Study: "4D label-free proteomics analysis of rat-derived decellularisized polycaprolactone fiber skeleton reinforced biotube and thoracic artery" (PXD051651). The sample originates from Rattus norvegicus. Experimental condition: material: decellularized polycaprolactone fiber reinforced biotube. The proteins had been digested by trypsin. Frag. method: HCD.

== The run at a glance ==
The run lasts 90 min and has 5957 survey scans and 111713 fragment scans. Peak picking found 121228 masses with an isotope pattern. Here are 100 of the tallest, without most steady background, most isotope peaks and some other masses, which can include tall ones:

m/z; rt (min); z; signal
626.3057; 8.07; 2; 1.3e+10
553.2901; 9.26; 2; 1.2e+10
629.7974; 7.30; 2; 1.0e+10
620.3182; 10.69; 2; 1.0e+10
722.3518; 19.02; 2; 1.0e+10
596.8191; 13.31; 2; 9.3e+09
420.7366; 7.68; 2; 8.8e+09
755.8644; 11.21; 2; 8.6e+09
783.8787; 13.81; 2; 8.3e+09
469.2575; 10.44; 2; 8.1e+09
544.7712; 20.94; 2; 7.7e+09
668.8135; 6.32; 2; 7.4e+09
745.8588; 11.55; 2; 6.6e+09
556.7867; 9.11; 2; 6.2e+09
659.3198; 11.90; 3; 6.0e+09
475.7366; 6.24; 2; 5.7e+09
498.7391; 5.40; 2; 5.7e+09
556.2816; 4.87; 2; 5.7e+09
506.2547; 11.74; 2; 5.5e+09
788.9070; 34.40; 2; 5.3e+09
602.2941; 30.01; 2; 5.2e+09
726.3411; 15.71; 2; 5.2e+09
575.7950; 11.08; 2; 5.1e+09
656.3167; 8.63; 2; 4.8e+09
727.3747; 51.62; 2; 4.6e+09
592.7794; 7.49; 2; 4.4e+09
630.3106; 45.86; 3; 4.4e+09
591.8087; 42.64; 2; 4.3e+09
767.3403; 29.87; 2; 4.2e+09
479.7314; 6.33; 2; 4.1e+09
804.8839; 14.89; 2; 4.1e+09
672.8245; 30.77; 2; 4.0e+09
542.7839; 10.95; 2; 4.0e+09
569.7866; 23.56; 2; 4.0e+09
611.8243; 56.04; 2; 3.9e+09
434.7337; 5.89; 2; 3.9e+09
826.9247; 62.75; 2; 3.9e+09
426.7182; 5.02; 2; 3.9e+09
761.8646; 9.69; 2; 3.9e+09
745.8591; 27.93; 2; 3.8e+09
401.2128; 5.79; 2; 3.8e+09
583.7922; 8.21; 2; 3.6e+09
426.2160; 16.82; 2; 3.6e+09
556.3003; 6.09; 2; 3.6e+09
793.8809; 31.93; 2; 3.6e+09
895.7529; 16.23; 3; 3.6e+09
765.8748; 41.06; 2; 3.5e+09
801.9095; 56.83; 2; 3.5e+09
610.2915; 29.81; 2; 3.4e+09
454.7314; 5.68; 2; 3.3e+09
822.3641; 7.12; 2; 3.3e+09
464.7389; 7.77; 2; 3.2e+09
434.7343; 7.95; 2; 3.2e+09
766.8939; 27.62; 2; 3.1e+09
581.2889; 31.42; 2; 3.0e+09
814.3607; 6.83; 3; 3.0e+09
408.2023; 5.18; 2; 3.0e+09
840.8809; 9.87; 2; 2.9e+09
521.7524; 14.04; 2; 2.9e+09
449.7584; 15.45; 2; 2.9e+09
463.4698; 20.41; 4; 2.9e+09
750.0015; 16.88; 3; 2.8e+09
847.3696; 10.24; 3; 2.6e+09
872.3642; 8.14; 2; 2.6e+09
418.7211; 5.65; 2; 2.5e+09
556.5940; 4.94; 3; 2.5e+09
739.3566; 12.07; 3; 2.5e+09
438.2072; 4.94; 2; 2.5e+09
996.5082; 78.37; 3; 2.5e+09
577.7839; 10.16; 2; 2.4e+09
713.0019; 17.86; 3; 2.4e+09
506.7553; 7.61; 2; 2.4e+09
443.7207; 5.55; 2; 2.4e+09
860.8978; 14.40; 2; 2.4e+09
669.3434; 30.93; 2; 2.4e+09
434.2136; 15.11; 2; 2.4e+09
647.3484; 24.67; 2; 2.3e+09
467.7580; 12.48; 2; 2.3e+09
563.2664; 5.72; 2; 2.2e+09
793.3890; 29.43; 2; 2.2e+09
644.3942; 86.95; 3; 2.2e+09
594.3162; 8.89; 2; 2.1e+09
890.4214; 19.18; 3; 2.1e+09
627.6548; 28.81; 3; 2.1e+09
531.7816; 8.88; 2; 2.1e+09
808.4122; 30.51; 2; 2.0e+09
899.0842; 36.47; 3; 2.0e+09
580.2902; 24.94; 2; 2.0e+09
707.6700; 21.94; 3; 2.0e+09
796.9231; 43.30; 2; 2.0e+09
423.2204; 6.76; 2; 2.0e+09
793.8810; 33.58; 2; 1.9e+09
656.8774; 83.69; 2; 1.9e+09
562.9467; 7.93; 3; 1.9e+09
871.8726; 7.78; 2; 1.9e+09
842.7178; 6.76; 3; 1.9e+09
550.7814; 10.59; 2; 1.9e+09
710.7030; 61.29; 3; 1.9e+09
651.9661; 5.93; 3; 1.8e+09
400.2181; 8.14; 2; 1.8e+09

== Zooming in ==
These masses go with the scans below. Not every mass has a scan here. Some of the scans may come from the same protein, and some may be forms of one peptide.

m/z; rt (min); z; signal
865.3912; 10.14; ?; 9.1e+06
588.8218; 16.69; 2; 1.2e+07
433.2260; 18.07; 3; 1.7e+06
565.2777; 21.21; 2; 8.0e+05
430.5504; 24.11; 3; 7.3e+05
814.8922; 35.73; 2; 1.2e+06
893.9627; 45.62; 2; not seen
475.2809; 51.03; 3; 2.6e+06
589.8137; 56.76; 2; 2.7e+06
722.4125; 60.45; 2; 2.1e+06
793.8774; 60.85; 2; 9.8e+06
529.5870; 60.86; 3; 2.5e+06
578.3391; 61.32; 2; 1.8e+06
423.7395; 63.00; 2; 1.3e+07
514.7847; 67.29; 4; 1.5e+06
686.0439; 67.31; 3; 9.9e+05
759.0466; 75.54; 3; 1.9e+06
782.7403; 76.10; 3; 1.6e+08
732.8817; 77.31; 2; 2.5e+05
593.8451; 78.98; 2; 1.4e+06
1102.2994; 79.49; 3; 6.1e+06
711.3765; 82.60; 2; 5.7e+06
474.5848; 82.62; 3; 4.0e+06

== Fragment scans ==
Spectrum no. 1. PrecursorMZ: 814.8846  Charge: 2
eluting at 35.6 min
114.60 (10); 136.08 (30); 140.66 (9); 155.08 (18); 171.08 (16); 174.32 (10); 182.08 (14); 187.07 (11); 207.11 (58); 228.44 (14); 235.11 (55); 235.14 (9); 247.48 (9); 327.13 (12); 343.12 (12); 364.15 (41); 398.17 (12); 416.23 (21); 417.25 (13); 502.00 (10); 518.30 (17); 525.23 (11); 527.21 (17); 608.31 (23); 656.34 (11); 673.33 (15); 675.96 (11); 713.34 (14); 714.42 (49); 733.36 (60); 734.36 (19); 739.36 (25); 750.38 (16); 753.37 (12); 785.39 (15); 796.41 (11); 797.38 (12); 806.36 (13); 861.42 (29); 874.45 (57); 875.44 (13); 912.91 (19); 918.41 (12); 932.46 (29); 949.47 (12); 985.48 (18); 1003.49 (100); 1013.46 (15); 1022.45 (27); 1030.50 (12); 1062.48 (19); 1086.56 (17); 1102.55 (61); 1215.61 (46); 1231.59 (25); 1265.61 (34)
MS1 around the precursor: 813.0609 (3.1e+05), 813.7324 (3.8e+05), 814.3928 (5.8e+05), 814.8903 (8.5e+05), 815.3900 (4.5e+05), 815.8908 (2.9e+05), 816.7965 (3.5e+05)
Interpreted peaks: 136.08 = imm Y; 207.11 = a2; 235.11 = b2; 364.15 = b3; 417.25 = y5; 518.30 = y6; 527.21 = b4; 714.42 = y8; 806.36 = p-NH3 2+; 874.45 = y9; 985.48 = y10-H2O; 1003.49 = y10; 1102.55 = y11; 1265.61 = y12
Peptide matches:
1. AYEYVEC[Carbamidomethyl]PVTGAAAK (0.99)
From: Holocytochrome c-type synthase (Hccs, D3ZL85)

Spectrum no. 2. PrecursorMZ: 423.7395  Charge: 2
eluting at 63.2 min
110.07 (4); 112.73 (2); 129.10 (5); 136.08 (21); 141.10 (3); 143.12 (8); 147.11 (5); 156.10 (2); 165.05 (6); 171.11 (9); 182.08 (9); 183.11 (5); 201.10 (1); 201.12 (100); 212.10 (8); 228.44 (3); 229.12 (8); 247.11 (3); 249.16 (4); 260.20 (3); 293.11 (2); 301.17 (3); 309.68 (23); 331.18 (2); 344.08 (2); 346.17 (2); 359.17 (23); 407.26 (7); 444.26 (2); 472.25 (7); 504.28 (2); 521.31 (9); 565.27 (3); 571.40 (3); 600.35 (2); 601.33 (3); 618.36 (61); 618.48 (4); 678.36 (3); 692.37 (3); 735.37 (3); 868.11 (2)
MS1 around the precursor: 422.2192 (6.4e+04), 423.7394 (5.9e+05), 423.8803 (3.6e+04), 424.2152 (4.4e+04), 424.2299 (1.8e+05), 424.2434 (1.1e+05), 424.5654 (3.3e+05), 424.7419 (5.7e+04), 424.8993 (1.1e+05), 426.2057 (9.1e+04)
Interpreted peaks: 129.10 = y1-H2O; 147.11 = y1; 201.12 = a2; 212.10 = int. PN; 229.12 = b2; 260.20 = y2; 301.17 = y5-NH3 2+; 309.68 = y5 2+; 359.17 = int. PNF; 407.26 = y3; 472.25 = int. LPNF; 504.28 = y4-NH3; 521.31 = y4; 618.36 = y5
Peptide matches:
1. DLPNFLK (0.90)
From: Protein S100-A9 (S100a9, P50116)

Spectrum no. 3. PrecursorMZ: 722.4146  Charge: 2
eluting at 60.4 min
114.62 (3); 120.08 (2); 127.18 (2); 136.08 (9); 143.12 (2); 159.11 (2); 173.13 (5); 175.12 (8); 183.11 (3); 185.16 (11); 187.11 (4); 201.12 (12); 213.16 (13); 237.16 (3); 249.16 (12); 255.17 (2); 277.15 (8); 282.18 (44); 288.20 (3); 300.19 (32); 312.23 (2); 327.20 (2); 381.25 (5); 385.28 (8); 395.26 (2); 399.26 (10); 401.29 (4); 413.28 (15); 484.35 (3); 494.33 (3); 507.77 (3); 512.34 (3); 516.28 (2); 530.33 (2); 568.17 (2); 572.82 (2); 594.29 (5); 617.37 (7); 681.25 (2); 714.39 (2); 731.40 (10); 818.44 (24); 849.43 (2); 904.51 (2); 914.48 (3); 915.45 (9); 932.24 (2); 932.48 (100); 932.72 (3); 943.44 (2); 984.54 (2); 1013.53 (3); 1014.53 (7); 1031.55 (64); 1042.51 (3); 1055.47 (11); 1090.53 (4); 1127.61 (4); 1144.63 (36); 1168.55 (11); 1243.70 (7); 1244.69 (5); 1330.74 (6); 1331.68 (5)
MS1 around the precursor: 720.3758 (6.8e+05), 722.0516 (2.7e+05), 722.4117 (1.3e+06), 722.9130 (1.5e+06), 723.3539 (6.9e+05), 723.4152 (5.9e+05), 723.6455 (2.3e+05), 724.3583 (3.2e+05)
Interpreted peaks: 159.11 = int. SV-CO; 173.13 = a2; 175.12 = y1; 183.11 = b2-H2O; 185.16 = int. VL-CO; 187.11 = int. SV; 201.12 = b2; 213.16 = int. VL; 282.18 = b3-H2O; 288.20 = y2; 300.19 = b3; 312.23 = int. VLV; 327.20 = int. LVN; 385.28 = a4; 395.26 = b4-H2O; 399.26 = int. SVLV; 401.29 = y3; 413.28 = b4; 484.35 = a5; 494.33 = b5-H2O; 507.77 = y9-NH3 2+; 512.34 = b5; 516.28 = y9 2+; 530.33 = y4; 572.82 = y10 2+; 617.37 = y5; 731.40 = y6; 818.44 = y7; 915.45 = y8-NH3; 932.48 = y8; 1013.53 = y9-H2O; 1031.55 = y9; 1127.61 = y10-NH3; 1144.63 = y10; 1243.70 = y11; 1330.74 = y12
Peptide matches:
1. ISVLVNSNSELIR (0.99)
From: AP-2 complex subunit alpha-2 (Ap2a2, P18484)

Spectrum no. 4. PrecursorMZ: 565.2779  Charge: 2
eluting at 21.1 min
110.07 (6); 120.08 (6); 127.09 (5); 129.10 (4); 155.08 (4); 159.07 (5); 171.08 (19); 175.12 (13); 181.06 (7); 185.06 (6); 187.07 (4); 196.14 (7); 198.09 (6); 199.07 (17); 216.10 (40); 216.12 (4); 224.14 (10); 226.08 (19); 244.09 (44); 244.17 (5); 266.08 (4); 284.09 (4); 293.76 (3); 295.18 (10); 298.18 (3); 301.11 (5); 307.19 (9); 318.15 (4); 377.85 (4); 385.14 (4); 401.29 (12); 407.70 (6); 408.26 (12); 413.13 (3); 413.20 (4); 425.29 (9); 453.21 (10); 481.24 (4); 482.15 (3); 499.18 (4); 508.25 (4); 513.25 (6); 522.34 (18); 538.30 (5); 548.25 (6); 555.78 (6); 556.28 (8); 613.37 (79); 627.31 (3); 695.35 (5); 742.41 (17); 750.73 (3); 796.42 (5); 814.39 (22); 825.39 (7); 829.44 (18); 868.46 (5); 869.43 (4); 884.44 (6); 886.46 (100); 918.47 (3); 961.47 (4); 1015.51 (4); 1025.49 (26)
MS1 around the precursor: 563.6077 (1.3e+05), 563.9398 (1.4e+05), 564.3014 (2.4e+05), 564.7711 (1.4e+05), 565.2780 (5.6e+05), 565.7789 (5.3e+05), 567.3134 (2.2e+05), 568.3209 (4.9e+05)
Interpreted peaks: 159.07 = int. EG-CO; 175.12 = y1; 187.07 = int. EG; 216.10 = a2; 226.08 = b2-H2O; 244.09 = b2; 284.09 = b3-NH3; 301.11 = b3; 307.19 = y5 2+; 401.29 = y3; 499.18 = b5-H2O; 556.28 = p-H2O 2+; 613.37 = y5; 742.41 = y6; 829.44 = y7; 869.43 = y8-NH3; 886.46 = y8; 1015.51 = y9
Peptide matches:
1. NEGSEPDLIR (0.99)
From: Syntaxin-8 (Stx8, Q9Z2Q7)

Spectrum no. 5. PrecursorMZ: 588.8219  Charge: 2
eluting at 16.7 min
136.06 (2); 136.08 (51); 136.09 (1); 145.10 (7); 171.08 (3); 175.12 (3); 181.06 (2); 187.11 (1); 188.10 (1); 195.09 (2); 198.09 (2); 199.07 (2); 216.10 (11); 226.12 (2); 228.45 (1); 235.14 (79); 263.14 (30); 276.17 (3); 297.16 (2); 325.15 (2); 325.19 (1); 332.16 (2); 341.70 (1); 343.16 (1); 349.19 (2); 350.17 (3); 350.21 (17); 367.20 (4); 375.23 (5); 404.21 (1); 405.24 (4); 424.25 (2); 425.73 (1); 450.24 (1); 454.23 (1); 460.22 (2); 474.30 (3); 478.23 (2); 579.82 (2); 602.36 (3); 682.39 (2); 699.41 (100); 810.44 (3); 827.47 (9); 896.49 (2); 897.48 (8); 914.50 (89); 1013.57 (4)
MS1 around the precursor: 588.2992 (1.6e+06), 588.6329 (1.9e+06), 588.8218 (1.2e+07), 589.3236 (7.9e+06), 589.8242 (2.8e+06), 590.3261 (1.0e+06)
Interpreted peaks: 136.08 = imm Y; 175.12 = y1; 187.11 = int. VS; 188.10 = int. SQ-CO; 198.09 = int. SQ-H2O; 216.10 = int. SQ; 226.12 = int. QP; 235.14 = a2; 263.14 = b2; 276.17 = y2; 332.16 = b3-H2O; 341.70 = y6-NH3 2+; 350.17 = b3; 350.21 = y6 2+; 375.23 = y3; 405.24 = y7-H2O 2+; 424.25 = int. PQVV; 450.24 = a4; 460.22 = b4-H2O; 474.30 = y4; 478.23 = b4; 579.82 = p-H2O 2+; 602.36 = y5; 682.39 = y6-NH3; 699.41 = y6; 810.44 = y7-NH3; 827.47 = y7; 896.49 = y8-H2O; 897.48 = y8-NH3; 914.50 = y8; 1013.57 = y9
Peptide matches:
1. YVSQPQVVTR (0.99)
From: Synaptogyrin-2 (Syngr2, O54980)

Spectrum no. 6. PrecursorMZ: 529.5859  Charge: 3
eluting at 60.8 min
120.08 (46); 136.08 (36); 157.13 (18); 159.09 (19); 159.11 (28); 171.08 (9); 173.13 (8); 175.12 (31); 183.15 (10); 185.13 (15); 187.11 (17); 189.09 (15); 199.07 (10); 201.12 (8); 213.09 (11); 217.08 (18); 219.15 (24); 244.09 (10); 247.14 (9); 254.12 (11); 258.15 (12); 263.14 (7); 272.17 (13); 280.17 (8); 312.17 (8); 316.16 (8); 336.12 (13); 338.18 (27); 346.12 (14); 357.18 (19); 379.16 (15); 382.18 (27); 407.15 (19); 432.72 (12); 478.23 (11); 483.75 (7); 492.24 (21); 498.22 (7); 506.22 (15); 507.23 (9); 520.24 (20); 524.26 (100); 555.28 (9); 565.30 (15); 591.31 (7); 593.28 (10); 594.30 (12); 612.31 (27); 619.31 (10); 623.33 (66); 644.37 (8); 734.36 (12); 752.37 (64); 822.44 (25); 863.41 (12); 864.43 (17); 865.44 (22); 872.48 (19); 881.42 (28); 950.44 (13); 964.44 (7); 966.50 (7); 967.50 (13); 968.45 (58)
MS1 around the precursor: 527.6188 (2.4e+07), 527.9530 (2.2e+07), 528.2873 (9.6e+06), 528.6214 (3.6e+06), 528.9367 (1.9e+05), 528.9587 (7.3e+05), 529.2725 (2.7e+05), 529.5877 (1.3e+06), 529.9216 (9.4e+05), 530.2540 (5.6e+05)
Interpreted peaks: 136.08 = imm Y; 157.13 = a2; 159.09 = imm W; 159.11 = int. VS-CO; 175.12 = y1; 185.13 = b2; 187.11 = int. VS; 189.09 = int. SE-CO; 199.07 = int. SE-H2O; 217.08 = int. SE; 244.09 = int. AGD; 254.12 = y3-NH3 2+; 263.14 = int. YV; 312.17 = y4 2+; 336.12 = int. GDY; 338.18 = y2; 346.12 = int. SEE; 357.18 = b4; 492.24 = a5; 507.23 = y3-NH3; 520.24 = b5; 524.26 = y3; 591.31 = a6; 619.31 = b6; 623.33 = y4; 734.36 = y5-H2O; 752.37 = y5; 863.41 = y6-H2O; 881.42 = y6; 950.44 = y7-H2O; 968.45 = y7
Peptide matches:
1. IAGDYVSEEVWYR (0.99)
From: AP-2 complex subunit alpha-2 (Ap2a2, P18484)

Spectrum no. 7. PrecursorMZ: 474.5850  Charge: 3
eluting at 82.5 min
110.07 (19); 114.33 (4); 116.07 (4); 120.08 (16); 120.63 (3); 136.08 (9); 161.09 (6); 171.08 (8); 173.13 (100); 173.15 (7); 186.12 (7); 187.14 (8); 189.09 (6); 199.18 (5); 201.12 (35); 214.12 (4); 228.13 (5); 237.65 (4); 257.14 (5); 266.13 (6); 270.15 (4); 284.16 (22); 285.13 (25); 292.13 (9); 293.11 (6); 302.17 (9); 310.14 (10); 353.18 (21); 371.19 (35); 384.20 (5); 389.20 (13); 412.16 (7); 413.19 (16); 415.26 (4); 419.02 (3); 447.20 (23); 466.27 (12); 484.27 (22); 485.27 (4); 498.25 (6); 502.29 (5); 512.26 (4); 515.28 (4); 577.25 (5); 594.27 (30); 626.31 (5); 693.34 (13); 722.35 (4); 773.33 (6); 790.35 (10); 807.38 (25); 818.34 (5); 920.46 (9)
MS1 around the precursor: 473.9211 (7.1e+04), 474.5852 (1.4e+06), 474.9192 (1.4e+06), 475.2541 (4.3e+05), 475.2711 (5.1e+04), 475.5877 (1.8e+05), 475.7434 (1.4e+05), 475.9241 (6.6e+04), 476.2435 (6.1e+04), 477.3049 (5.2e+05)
Interpreted peaks: 110.07 = imm H; 120.08 = imm F; 136.08 = imm Y; 161.09 = int. ST-CO; 171.08 = int. ST-H2O; 173.13 = a2; 189.09 = int. ST; 201.12 = b2; 228.13 = int. IN; 257.14 = int. FH-CO; 266.13 = int. HQ; 270.15 = b3-H2O; 284.16 = int. IST-H2O; 285.13 = int. FH; 292.13 = y2-H2O; 293.11 = y2-NH3; 302.17 = int. IST; 310.14 = y2; 371.19 = b4-H2O; 384.20 = int. VFH; 389.20 = b4; 413.19 = int. FHQ; 415.26 = int. ISTI; 447.20 = y3; 484.27 = b5-H2O; 502.29 = b5; 512.26 = int. VFHQ; 577.25 = y4-NH3; 594.27 = y4; 693.34 = y5; 790.35 = y6-NH3; 807.38 = y6; 920.46 = y7
Peptide matches:
1. SISTIINVFHQY (0.99)
From: Protein S100-A9 (S100a9, P50116)

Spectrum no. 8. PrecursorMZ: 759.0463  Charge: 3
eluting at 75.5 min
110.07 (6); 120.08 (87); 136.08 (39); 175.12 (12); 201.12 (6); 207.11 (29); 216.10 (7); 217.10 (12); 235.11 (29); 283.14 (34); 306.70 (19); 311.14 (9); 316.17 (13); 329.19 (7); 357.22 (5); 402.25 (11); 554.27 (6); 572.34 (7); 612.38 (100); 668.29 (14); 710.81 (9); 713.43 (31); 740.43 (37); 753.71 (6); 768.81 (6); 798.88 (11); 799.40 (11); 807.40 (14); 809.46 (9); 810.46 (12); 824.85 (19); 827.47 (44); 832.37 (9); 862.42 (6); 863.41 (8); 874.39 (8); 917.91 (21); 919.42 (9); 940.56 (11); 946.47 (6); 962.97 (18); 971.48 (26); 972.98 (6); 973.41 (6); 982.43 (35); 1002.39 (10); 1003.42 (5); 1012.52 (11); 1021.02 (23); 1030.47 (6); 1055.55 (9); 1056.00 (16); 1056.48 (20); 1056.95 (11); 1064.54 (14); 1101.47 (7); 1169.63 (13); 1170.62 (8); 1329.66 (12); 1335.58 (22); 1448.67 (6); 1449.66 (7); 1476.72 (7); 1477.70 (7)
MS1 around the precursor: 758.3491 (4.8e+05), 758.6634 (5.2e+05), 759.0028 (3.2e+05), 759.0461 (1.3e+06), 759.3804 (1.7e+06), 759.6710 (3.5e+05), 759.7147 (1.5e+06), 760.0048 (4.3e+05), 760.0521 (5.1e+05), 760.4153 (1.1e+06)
Interpreted peaks: 110.07 = imm H; 120.08 = imm F; 175.12 = y1; 201.12 = int. SL; 207.11 = a2; 216.10 = int. NT; 217.10 = b2-H2O; 235.11 = b2; 306.70 = y5 2+; 316.17 = b3-H2O; 357.22 = y6 2+; 402.25 = y3; 612.38 = y5; 668.29 = b12 2+; 713.43 = y6; 798.88 = y14-NH3 2+; 799.40 = b7; 807.40 = y14 2+; 809.46 = y7-H2O; 810.46 = y7-NH3; 827.47 = y7; 832.37 = b15 2+; 862.42 = y15-H2O 2+; 940.56 = y8; 946.47 = b8; 962.97 = y17-NH3 2+; 971.48 = y17 2+; 1012.52 = y18-NH3 2+; 1021.02 = y18 2+; 1056.00 = y19-NH3 2+; 1064.54 = y19 2+; 1169.63 = y11; 1329.66 = y12; 1335.58 = b12; 1448.67 = b13; 1476.72 = y13
Peptide matches:
1. FSVSLQHFC[Carbamidomethyl]GGDLNTPIQVR (0.99)
From: Copine-1 (Cpne1, D4A1R8)

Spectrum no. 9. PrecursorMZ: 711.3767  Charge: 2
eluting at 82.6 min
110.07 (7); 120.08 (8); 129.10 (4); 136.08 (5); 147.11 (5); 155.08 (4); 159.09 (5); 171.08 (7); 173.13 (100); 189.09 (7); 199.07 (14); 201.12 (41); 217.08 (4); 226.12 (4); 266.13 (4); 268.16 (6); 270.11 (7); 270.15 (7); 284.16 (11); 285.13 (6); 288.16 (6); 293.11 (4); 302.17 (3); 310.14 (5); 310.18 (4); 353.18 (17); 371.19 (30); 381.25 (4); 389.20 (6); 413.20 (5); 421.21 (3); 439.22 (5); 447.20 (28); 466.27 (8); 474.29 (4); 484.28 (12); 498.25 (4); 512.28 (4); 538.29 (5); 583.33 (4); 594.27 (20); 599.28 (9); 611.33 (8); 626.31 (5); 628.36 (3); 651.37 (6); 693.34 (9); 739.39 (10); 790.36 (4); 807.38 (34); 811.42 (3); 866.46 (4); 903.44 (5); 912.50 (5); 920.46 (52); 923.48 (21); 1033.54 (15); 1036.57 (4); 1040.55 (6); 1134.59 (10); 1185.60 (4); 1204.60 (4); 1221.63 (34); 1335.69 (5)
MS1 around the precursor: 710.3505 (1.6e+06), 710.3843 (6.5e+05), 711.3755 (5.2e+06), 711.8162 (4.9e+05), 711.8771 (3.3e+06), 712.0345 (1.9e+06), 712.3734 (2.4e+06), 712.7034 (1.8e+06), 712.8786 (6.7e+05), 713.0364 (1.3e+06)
Same neutral mass as scan 7, in a different charge state and at about the same time. The peaks in common include scan 7's b2, b4, y2, y3, y4, y5, y6 and y7.
Interpreted peaks: 110.07 = imm H; 120.08 = imm F; 136.08 = imm Y; 171.08 = int. ST-H2O; 173.13 = a2; 189.09 = int. ST; 201.12 = b2; 266.13 = int. HQ; 270.15 = b3-H2O; 284.16 = int. IST-H2O; 285.13 = int. FH; 288.16 = b3; 293.11 = y2-NH3; 302.17 = int. IST; 310.14 = y2; 371.19 = b4-H2O; 389.20 = b4; 413.20 = int. FHQ; 447.20 = y3; 484.28 = b5-H2O; 498.25 = int. NVFH; 594.27 = y4; 693.34 = y5; 790.36 = y6-NH3; 807.38 = y6; 903.44 = y7-NH3; 920.46 = y7; 1033.54 = y8; 1134.59 = y9; 1204.60 = y10-NH3; 1221.63 = y10
Peptide matches:
1. SISTIINVFHQY (0.99)
From: Protein S100-A9 (S100a9, P50116)

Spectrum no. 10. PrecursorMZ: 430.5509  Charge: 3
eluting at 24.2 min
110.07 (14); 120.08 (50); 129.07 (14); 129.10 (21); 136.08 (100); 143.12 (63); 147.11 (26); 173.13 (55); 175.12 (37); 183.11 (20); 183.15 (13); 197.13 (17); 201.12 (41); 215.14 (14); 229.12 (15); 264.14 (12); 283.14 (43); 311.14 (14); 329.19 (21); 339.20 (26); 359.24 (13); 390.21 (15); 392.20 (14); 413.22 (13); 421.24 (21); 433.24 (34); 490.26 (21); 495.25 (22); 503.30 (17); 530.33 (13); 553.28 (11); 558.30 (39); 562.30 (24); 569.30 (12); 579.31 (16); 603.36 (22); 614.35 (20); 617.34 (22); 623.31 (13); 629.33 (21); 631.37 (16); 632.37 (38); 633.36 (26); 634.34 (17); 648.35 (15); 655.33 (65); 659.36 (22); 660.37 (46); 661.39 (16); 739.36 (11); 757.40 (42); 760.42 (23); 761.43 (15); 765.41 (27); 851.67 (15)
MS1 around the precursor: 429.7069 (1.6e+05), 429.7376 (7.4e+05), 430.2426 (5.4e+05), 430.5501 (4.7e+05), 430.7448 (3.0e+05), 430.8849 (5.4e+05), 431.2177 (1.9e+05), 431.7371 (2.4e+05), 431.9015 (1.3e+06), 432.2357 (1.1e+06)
Interpreted peaks: 110.07 = imm H; 120.08 = imm F; 136.08 = imm Y; 175.12 = y1; 264.14 = y5 2+; 283.14 = a2; 311.14 = b2; 339.20 = int. PIGA; 390.21 = y4; 433.24 = y9 2+; 490.26 = y10 2+; 655.33 = y7
Peptide matches:
1. YFNPIGAHASGR (0.80)
2. something else (0.20)
From: UDP-glucose 4-epimerase (Gale, A0ABK0L7I7), if the peptide is right

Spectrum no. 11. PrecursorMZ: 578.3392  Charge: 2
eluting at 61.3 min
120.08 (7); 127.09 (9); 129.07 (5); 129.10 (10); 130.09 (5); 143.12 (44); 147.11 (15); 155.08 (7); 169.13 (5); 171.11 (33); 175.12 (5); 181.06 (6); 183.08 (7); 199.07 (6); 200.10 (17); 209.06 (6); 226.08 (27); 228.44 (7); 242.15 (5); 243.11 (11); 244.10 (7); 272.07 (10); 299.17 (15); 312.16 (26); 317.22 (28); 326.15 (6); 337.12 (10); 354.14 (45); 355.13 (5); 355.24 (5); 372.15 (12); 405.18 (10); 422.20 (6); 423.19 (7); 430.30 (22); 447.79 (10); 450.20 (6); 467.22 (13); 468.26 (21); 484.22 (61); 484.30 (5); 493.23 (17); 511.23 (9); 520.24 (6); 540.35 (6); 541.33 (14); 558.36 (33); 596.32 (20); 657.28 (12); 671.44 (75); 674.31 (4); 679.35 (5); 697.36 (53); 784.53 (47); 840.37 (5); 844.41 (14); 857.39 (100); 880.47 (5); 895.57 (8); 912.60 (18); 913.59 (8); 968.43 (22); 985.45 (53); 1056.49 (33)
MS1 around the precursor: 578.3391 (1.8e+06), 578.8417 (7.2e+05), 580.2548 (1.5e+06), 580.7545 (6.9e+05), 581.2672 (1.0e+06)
Interpreted peaks: 129.10 = y1-H2O; 130.09 = y1-NH3; 147.11 = y1; 226.08 = b2-H2O; 244.10 = b2; 299.17 = int. QIG; 317.22 = y3; 354.14 = b3-H2O; 355.24 = int. QLL; 372.15 = b3; 430.30 = y4; 467.22 = b4-H2O; 541.33 = y5-NH3; 558.36 = y5; 671.44 = y6; 784.53 = y7; 895.57 = y8-NH3; 912.60 = y8
Peptide matches:
1. ENQLLQIGLK (0.99)
From: AP-2 complex subunit alpha-2 (Ap2a2, P18484)

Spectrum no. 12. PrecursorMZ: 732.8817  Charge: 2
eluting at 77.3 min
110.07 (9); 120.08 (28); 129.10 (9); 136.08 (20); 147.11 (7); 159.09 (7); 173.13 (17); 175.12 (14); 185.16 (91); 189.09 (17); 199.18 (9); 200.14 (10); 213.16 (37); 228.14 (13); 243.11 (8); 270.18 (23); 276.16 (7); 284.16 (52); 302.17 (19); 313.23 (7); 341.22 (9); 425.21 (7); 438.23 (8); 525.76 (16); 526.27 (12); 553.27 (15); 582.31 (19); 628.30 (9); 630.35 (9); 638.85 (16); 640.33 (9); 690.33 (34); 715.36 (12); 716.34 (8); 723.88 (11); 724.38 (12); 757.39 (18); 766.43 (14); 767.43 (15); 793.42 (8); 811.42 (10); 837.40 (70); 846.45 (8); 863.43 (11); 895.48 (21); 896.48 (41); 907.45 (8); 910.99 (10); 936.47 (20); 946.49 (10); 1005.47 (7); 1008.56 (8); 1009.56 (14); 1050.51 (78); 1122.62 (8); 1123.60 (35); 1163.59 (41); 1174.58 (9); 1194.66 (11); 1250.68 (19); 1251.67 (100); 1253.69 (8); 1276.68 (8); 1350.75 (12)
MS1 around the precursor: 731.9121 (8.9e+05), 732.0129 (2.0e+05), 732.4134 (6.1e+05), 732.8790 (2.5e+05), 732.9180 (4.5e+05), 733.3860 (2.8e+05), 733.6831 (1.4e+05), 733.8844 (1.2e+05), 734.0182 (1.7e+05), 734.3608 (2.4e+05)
Interpreted peaks: 110.07 = imm H; 120.08 = imm F; 136.08 = imm Y; 175.12 = y1; 189.09 = b2; 200.14 = int. IN-CO; 228.14 = int. IN; 284.16 = b3-H2O; 302.17 = b3; 341.22 = int. IIN; 425.21 = y3; 525.76 = y8 2+; 553.27 = y4; 582.31 = y9 2+; 638.85 = y10 2+; 690.33 = y5; 723.88 = p-H2O 2+; 724.38 = p-H2O 2+ iso1; 837.40 = y6; 936.47 = y7; 1050.51 = y8; 1163.59 = y9; 1276.68 = y10
Peptide matches:
1. STIINVFHQYSR (0.99)
From: Protein S100-A9 (S100a9, P50116)

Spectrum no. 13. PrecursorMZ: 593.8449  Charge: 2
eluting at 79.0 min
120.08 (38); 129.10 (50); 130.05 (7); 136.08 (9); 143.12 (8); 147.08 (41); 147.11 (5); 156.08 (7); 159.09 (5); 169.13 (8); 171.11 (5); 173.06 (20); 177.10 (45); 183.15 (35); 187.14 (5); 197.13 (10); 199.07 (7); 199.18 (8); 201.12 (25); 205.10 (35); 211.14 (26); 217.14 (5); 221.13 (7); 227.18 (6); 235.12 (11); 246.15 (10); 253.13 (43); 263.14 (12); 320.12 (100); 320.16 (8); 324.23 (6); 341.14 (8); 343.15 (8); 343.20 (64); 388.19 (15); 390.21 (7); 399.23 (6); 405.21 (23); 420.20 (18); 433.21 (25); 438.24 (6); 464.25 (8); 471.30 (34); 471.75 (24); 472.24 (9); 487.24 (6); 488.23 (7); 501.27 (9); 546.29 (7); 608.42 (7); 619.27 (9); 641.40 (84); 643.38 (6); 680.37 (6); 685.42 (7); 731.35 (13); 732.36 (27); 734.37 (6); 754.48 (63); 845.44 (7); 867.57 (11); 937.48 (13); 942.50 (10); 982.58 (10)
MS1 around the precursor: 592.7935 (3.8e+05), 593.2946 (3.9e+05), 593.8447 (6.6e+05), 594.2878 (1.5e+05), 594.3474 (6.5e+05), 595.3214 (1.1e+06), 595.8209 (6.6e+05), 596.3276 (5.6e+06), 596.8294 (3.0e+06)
Interpreted peaks: 120.08 = imm F; 130.05 = y1-NH3; 143.12 = int. LG-CO; 147.08 = y1; 169.13 = int. PV-CO; 171.11 = int. LG; 177.10 = a2; 197.13 = int. PV; 199.18 = int. IL-CO; 205.10 = b2; 227.18 = int. IL; 246.15 = y2; 320.12 = b3; 343.20 = y3; 399.23 = int. DILG; 405.21 = a4; 433.21 = b4; 471.30 = y4; 546.29 = b5; 641.40 = y6; 754.48 = y7; 867.57 = y8; 982.58 = y9
Peptide matches:
1. GFDILGIKPVQ (0.99)
From: Arginine--tRNA ligase, cytoplasmic (Rars1, P40329)

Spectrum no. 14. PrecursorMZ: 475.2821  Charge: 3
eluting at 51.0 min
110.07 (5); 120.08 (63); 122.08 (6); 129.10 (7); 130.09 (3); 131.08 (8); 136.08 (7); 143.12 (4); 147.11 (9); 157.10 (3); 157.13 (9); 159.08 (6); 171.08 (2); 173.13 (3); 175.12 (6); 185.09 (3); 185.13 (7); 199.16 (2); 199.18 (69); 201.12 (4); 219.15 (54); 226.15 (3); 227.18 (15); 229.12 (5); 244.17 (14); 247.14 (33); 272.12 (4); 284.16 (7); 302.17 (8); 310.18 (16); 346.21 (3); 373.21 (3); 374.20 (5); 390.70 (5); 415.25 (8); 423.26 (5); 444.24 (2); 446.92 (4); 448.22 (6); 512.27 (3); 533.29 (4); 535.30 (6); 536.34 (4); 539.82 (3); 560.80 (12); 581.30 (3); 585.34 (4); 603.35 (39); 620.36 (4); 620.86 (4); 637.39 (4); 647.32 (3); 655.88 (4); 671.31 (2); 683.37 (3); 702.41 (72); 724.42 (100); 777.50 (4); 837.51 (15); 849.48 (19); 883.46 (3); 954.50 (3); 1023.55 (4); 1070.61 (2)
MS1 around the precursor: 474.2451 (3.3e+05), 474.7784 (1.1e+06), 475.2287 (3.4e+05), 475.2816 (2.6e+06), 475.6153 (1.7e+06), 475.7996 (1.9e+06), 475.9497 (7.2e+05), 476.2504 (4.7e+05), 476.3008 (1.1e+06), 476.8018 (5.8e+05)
Interpreted peaks: 110.07 = imm H; 129.10 = y1-H2O; 130.09 = y1-NH3; 136.08 = imm Y; 147.11 = y1; 157.13 = a2; 185.13 = b2; 226.15 = y2-H2O; 244.17 = y2; 535.30 = y9 2+; 620.36 = y11 2+; 620.86 = y11 2+ iso1; 655.88 = y12 2+; 777.50 = y7; 954.50 = b9
Peptide matches:
1. LAAVYEHAVILPK (0.85)
2. something else (0.15)
From: Pantetheinase (Vnn1, F7FPD6)

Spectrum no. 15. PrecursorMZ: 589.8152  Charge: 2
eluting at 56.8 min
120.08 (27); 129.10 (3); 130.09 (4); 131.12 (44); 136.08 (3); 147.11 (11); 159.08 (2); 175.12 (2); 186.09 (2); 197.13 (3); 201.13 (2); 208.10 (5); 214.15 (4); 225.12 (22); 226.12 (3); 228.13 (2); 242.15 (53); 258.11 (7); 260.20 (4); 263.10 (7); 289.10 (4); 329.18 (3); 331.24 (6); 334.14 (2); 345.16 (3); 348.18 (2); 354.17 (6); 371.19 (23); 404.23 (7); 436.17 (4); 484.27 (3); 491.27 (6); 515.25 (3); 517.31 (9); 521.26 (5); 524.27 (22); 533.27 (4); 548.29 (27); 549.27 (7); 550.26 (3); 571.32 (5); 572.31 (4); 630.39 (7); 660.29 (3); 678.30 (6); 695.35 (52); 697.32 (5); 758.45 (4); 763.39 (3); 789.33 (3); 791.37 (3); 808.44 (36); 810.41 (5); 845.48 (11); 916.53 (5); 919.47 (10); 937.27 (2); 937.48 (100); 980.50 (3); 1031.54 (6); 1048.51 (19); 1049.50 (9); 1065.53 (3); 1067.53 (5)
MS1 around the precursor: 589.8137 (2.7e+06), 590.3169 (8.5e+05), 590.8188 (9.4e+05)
Interpreted peaks: 120.08 = imm F; 129.10 = y1-H2O; 130.09 = y1-NH3; 147.11 = y1; 214.15 = a2; 225.12 = b2-NH3; 242.15 = b2; 258.11 = int. QE; 260.20 = y2; 289.10 = int. GC[Carbamidomethyl]A; 331.24 = y3; 345.16 = int. C[Carbamidomethyl]AI; 348.18 = y6 2+; 354.17 = b3-NH3; 371.19 = b3; 484.27 = b4; 491.27 = y4; 524.27 = y9-H2O 2+; 533.27 = y9 2+; 548.29 = y5; 695.35 = y6; 808.44 = y7; 919.47 = y8-H2O; 937.48 = y8; 1048.51 = y9-NH3; 1065.53 = y9
Peptide matches:
1. LQELFGC[Carbamidomethyl]AIK (0.99)
From: Arginine--tRNA ligase, cytoplasmic (Rars1, P40329)

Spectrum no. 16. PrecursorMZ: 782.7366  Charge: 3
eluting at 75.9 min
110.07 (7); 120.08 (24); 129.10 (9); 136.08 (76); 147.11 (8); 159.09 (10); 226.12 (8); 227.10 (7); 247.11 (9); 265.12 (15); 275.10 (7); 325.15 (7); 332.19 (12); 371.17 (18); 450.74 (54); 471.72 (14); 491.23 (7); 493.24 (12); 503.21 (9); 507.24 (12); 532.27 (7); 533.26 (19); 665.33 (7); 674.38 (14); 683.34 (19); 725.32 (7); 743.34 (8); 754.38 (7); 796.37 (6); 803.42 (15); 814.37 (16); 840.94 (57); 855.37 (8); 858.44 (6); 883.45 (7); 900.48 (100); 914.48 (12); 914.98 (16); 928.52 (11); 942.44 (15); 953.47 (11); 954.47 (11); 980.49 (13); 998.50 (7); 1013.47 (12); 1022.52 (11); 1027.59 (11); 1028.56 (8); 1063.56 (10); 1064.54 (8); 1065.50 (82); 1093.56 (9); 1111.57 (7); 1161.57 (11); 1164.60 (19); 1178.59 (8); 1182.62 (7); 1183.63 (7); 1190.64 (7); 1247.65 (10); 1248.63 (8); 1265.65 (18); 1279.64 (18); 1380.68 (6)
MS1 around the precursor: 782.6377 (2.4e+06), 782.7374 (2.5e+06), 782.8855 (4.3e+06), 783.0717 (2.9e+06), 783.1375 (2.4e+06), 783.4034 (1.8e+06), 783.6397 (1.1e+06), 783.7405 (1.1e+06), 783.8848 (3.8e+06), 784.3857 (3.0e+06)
Interpreted peaks: 110.07 = imm H; 129.10 = y1-H2O; 136.08 = imm Y; 147.11 = y1; 227.10 = int. PE; 265.12 = a2; 275.10 = b2-H2O; 450.74 = y8 2+; 491.23 = b8-NH3 2+; 503.21 = b4-H2O; 532.27 = y9 2+; 674.38 = y6; 803.42 = y7; 883.45 = y8-NH3; 900.48 = y8; 980.49 = b8-H2O; 998.50 = b8; 1063.56 = y9; 1093.56 = b9-H2O; 1111.57 = b9; 1164.60 = y10; 1182.62 = b10; 1183.63 = b10 iso1; 1265.65 = b11-H2O
Peptide matches:
1. EYDLIVHQLATYPEVNNSIK (0.90)
From: Vacuolar protein sorting-associated protein 26A (Vps26a, Q6AY86)
Another precursor seems to contribute: ETFHDIAQAASEFPGAQHYVGGNAALIGQK (4+, m/z 782.64): 332.19 = y3; 743.34 = b6; 814.37 = b7; 928.52 = y10; 942.44 = b8; 1013.47 = b9; 1027.59 = y11

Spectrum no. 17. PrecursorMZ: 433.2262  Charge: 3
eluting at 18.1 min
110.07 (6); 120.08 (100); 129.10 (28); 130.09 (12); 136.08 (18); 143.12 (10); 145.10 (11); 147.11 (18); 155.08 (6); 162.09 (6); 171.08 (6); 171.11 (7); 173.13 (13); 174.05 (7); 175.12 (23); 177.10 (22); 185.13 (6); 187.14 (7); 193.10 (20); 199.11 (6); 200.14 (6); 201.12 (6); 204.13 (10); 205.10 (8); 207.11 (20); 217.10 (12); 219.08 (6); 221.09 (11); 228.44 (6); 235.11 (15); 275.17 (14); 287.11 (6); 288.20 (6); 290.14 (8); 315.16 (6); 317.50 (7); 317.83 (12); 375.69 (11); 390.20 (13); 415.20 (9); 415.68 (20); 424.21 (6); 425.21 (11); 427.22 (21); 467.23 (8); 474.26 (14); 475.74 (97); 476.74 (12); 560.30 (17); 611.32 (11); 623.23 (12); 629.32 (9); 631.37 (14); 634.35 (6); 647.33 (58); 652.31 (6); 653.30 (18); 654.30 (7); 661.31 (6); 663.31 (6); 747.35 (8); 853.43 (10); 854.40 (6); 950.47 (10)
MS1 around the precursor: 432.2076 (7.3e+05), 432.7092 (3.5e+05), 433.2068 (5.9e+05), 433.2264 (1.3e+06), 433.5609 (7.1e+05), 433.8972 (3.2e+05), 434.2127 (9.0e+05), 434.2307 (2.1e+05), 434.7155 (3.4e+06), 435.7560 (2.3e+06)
Interpreted peaks: 110.07 = imm H; 120.08 = imm F; 129.10 = y1-H2O; 130.09 = y1-NH3; 147.11 = y1; 155.08 = int. PG; 173.13 = int. SL-CO; 201.12 = int. SL; 204.13 = y2; 207.11 = a2; 217.10 = b2-H2O; 235.11 = b2; 315.16 = y3-NH3; 317.50 = y10 3+; 390.20 = y8-NH3 2+; 427.22 = y9 2+; 467.23 = y10-NH3 2+; 474.26 = y5; 475.74 = y10 2+; 611.32 = y6; 853.43 = y9; 950.47 = y10
Peptide matches:
1. FSLPGGQHAAQGK (0.99)
From: Lipase maturation factor (rCG_34458, A6HD36)

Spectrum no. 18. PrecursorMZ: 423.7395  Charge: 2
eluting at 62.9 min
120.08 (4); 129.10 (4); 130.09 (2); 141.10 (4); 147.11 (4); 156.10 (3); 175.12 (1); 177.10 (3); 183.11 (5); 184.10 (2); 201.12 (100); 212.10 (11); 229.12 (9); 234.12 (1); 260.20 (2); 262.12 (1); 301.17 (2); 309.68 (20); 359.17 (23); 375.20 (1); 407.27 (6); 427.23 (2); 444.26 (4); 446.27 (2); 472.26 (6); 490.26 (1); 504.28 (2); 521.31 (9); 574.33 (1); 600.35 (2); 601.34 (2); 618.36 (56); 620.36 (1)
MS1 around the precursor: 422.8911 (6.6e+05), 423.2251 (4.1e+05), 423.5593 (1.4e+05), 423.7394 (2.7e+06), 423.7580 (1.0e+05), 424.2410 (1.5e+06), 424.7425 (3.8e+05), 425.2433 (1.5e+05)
Same precursor as scan 2 and at about the same time. Recurring here: scan 2's b2, y1, y2, y3, y4, y5 and y5 2+.
Interpreted peaks: 120.08 = imm F; 129.10 = y1-H2O; 130.09 = y1-NH3; 147.11 = y1; 201.12 = a2; 212.10 = int. PN; 229.12 = b2; 234.12 = int. NF-CO; 260.20 = y2; 262.12 = int. NF; 301.17 = y5-NH3 2+; 309.68 = y5 2+; 359.17 = int. PNF; 375.20 = int. NFL; 407.27 = y3; 472.26 = int. LPNF; 504.28 = y4-NH3; 521.31 = y4; 601.34 = y5-NH3; 618.36 = y5
Peptide matches:
1. DLPNFLK (0.90)
From: Protein S100-A9 (S100a9, P50116)

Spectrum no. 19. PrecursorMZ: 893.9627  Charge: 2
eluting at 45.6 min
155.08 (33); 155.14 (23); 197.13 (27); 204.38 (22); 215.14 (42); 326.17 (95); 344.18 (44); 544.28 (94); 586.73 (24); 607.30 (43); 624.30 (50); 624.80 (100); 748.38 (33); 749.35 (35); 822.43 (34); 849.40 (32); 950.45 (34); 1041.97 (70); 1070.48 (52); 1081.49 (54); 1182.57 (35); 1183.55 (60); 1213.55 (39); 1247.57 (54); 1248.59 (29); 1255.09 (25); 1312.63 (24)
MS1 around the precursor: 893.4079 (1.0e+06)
Interpreted peaks: no assignments
Peptide matches: unidentified

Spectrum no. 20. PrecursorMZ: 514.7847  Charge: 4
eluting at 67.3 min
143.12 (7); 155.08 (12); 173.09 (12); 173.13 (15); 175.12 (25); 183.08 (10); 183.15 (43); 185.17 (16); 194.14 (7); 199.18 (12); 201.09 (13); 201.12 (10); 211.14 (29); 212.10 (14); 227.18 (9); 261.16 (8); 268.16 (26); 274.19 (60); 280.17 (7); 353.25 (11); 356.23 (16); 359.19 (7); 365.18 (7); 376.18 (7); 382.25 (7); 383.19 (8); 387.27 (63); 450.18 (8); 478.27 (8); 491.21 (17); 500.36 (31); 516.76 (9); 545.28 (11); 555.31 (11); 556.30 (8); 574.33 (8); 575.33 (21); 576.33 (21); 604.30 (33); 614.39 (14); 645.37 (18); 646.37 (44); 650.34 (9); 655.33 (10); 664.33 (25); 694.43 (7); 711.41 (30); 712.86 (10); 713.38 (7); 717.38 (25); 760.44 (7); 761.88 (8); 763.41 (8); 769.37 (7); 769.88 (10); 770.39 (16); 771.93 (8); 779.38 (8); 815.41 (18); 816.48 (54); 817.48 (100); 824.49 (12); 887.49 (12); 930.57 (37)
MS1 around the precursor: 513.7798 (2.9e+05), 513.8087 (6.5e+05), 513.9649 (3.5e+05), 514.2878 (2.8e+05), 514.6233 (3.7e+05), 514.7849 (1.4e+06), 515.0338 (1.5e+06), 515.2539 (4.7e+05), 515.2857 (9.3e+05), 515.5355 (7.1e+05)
Interpreted peaks: 173.09 = a2; 175.12 = y1; 183.08 = b2-H2O; 194.14 = y3 2+; 201.09 = b2; 274.19 = y2; 356.23 = y6 2+; 383.19 = b4-H2O; 387.27 = y3; 500.36 = y4; 556.30 = b10-H2O 2+; 614.39 = y5; 664.33 = b12-H2O 2+; 694.43 = y6-NH3; 712.86 = b13-H2O 2+; 763.41 = y13-NH3 2+; 769.88 = b14-H2O 2+; 770.39 = b14-H2O 2+ iso1; 771.93 = y13 2+
Peptide matches:
1. EAISLIIHHDSEPNLLVR (0.90)
From: AP-2 complex subunit alpha-2 (Ap2a2, P18484)

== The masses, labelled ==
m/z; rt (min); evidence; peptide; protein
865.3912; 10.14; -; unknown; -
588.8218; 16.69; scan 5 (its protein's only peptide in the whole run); YVSQPQVVTR; Syngr2 (rests on one peptide)
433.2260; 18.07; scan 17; FSLPGGQHAAQGK; Lipase maturation factor (A6HD36)
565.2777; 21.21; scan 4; NEGSEPDLIR; Stx8
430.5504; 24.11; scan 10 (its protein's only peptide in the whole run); YFNPIGAHASGR (uncertain); Gale, if the peptide is right (rests on one peptide)
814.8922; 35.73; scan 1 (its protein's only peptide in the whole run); AYEYVEC[Carbamidomethyl]PVTGAAAK; Hccs (rests on one peptide)
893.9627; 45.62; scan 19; unknown; -
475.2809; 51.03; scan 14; LAAVYEHAVILPK; Vnn1
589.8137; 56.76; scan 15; LQELFGC[Carbamidomethyl]AIK; Rars1
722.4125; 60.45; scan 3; ISVLVNSNSELIR; Ap2a2
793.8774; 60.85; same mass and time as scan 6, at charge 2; IAGDYVSEEVWYR; Ap2a2
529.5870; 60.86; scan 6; IAGDYVSEEVWYR; Ap2a2
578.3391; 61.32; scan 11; ENQLLQIGLK; Ap2a2
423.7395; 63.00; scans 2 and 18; DLPNFLK; S100a9
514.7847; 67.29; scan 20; EAISLIIHHDSEPNLLVR; Ap2a2
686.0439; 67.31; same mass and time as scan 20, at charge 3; EAISLIIHHDSEPNLLVR; Ap2a2
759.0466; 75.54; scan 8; FSVSLQHFC[Carbamidomethyl]GGDLNTPIQVR; Cpne1
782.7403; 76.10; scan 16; EYDLIVHQLATYPEVNNSIK; Vps26a
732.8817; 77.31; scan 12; STIINVFHQYSR; S100a9
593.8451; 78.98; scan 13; GFDILGIKPVQ; Rars1
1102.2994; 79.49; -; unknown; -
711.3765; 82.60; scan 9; SISTIINVFHQY; S100a9
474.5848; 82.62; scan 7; SISTIINVFHQY; S100a9

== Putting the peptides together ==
- Scans 2, 7, 9, 12 and 18: 3 peptides of Protein S100-A9 (S100a9, P50116). These scans cover residues 12-25 and 45-51 of its 113 residues.
- Scans 3, 6, 11 and 20: 4 peptides of AP-2 complex subunit alpha-2 (Ap2a2, P18484). These scans cover residues 98-110, 311-328, 451-463 and 718-727 of its 938 residues.
- Scans 13 and 15: 2 peptides of Arginine--tRNA ligase, cytoplasmic (Rars1, P40329). These scans cover residues 80-89 and 648-658 of its 660 residues.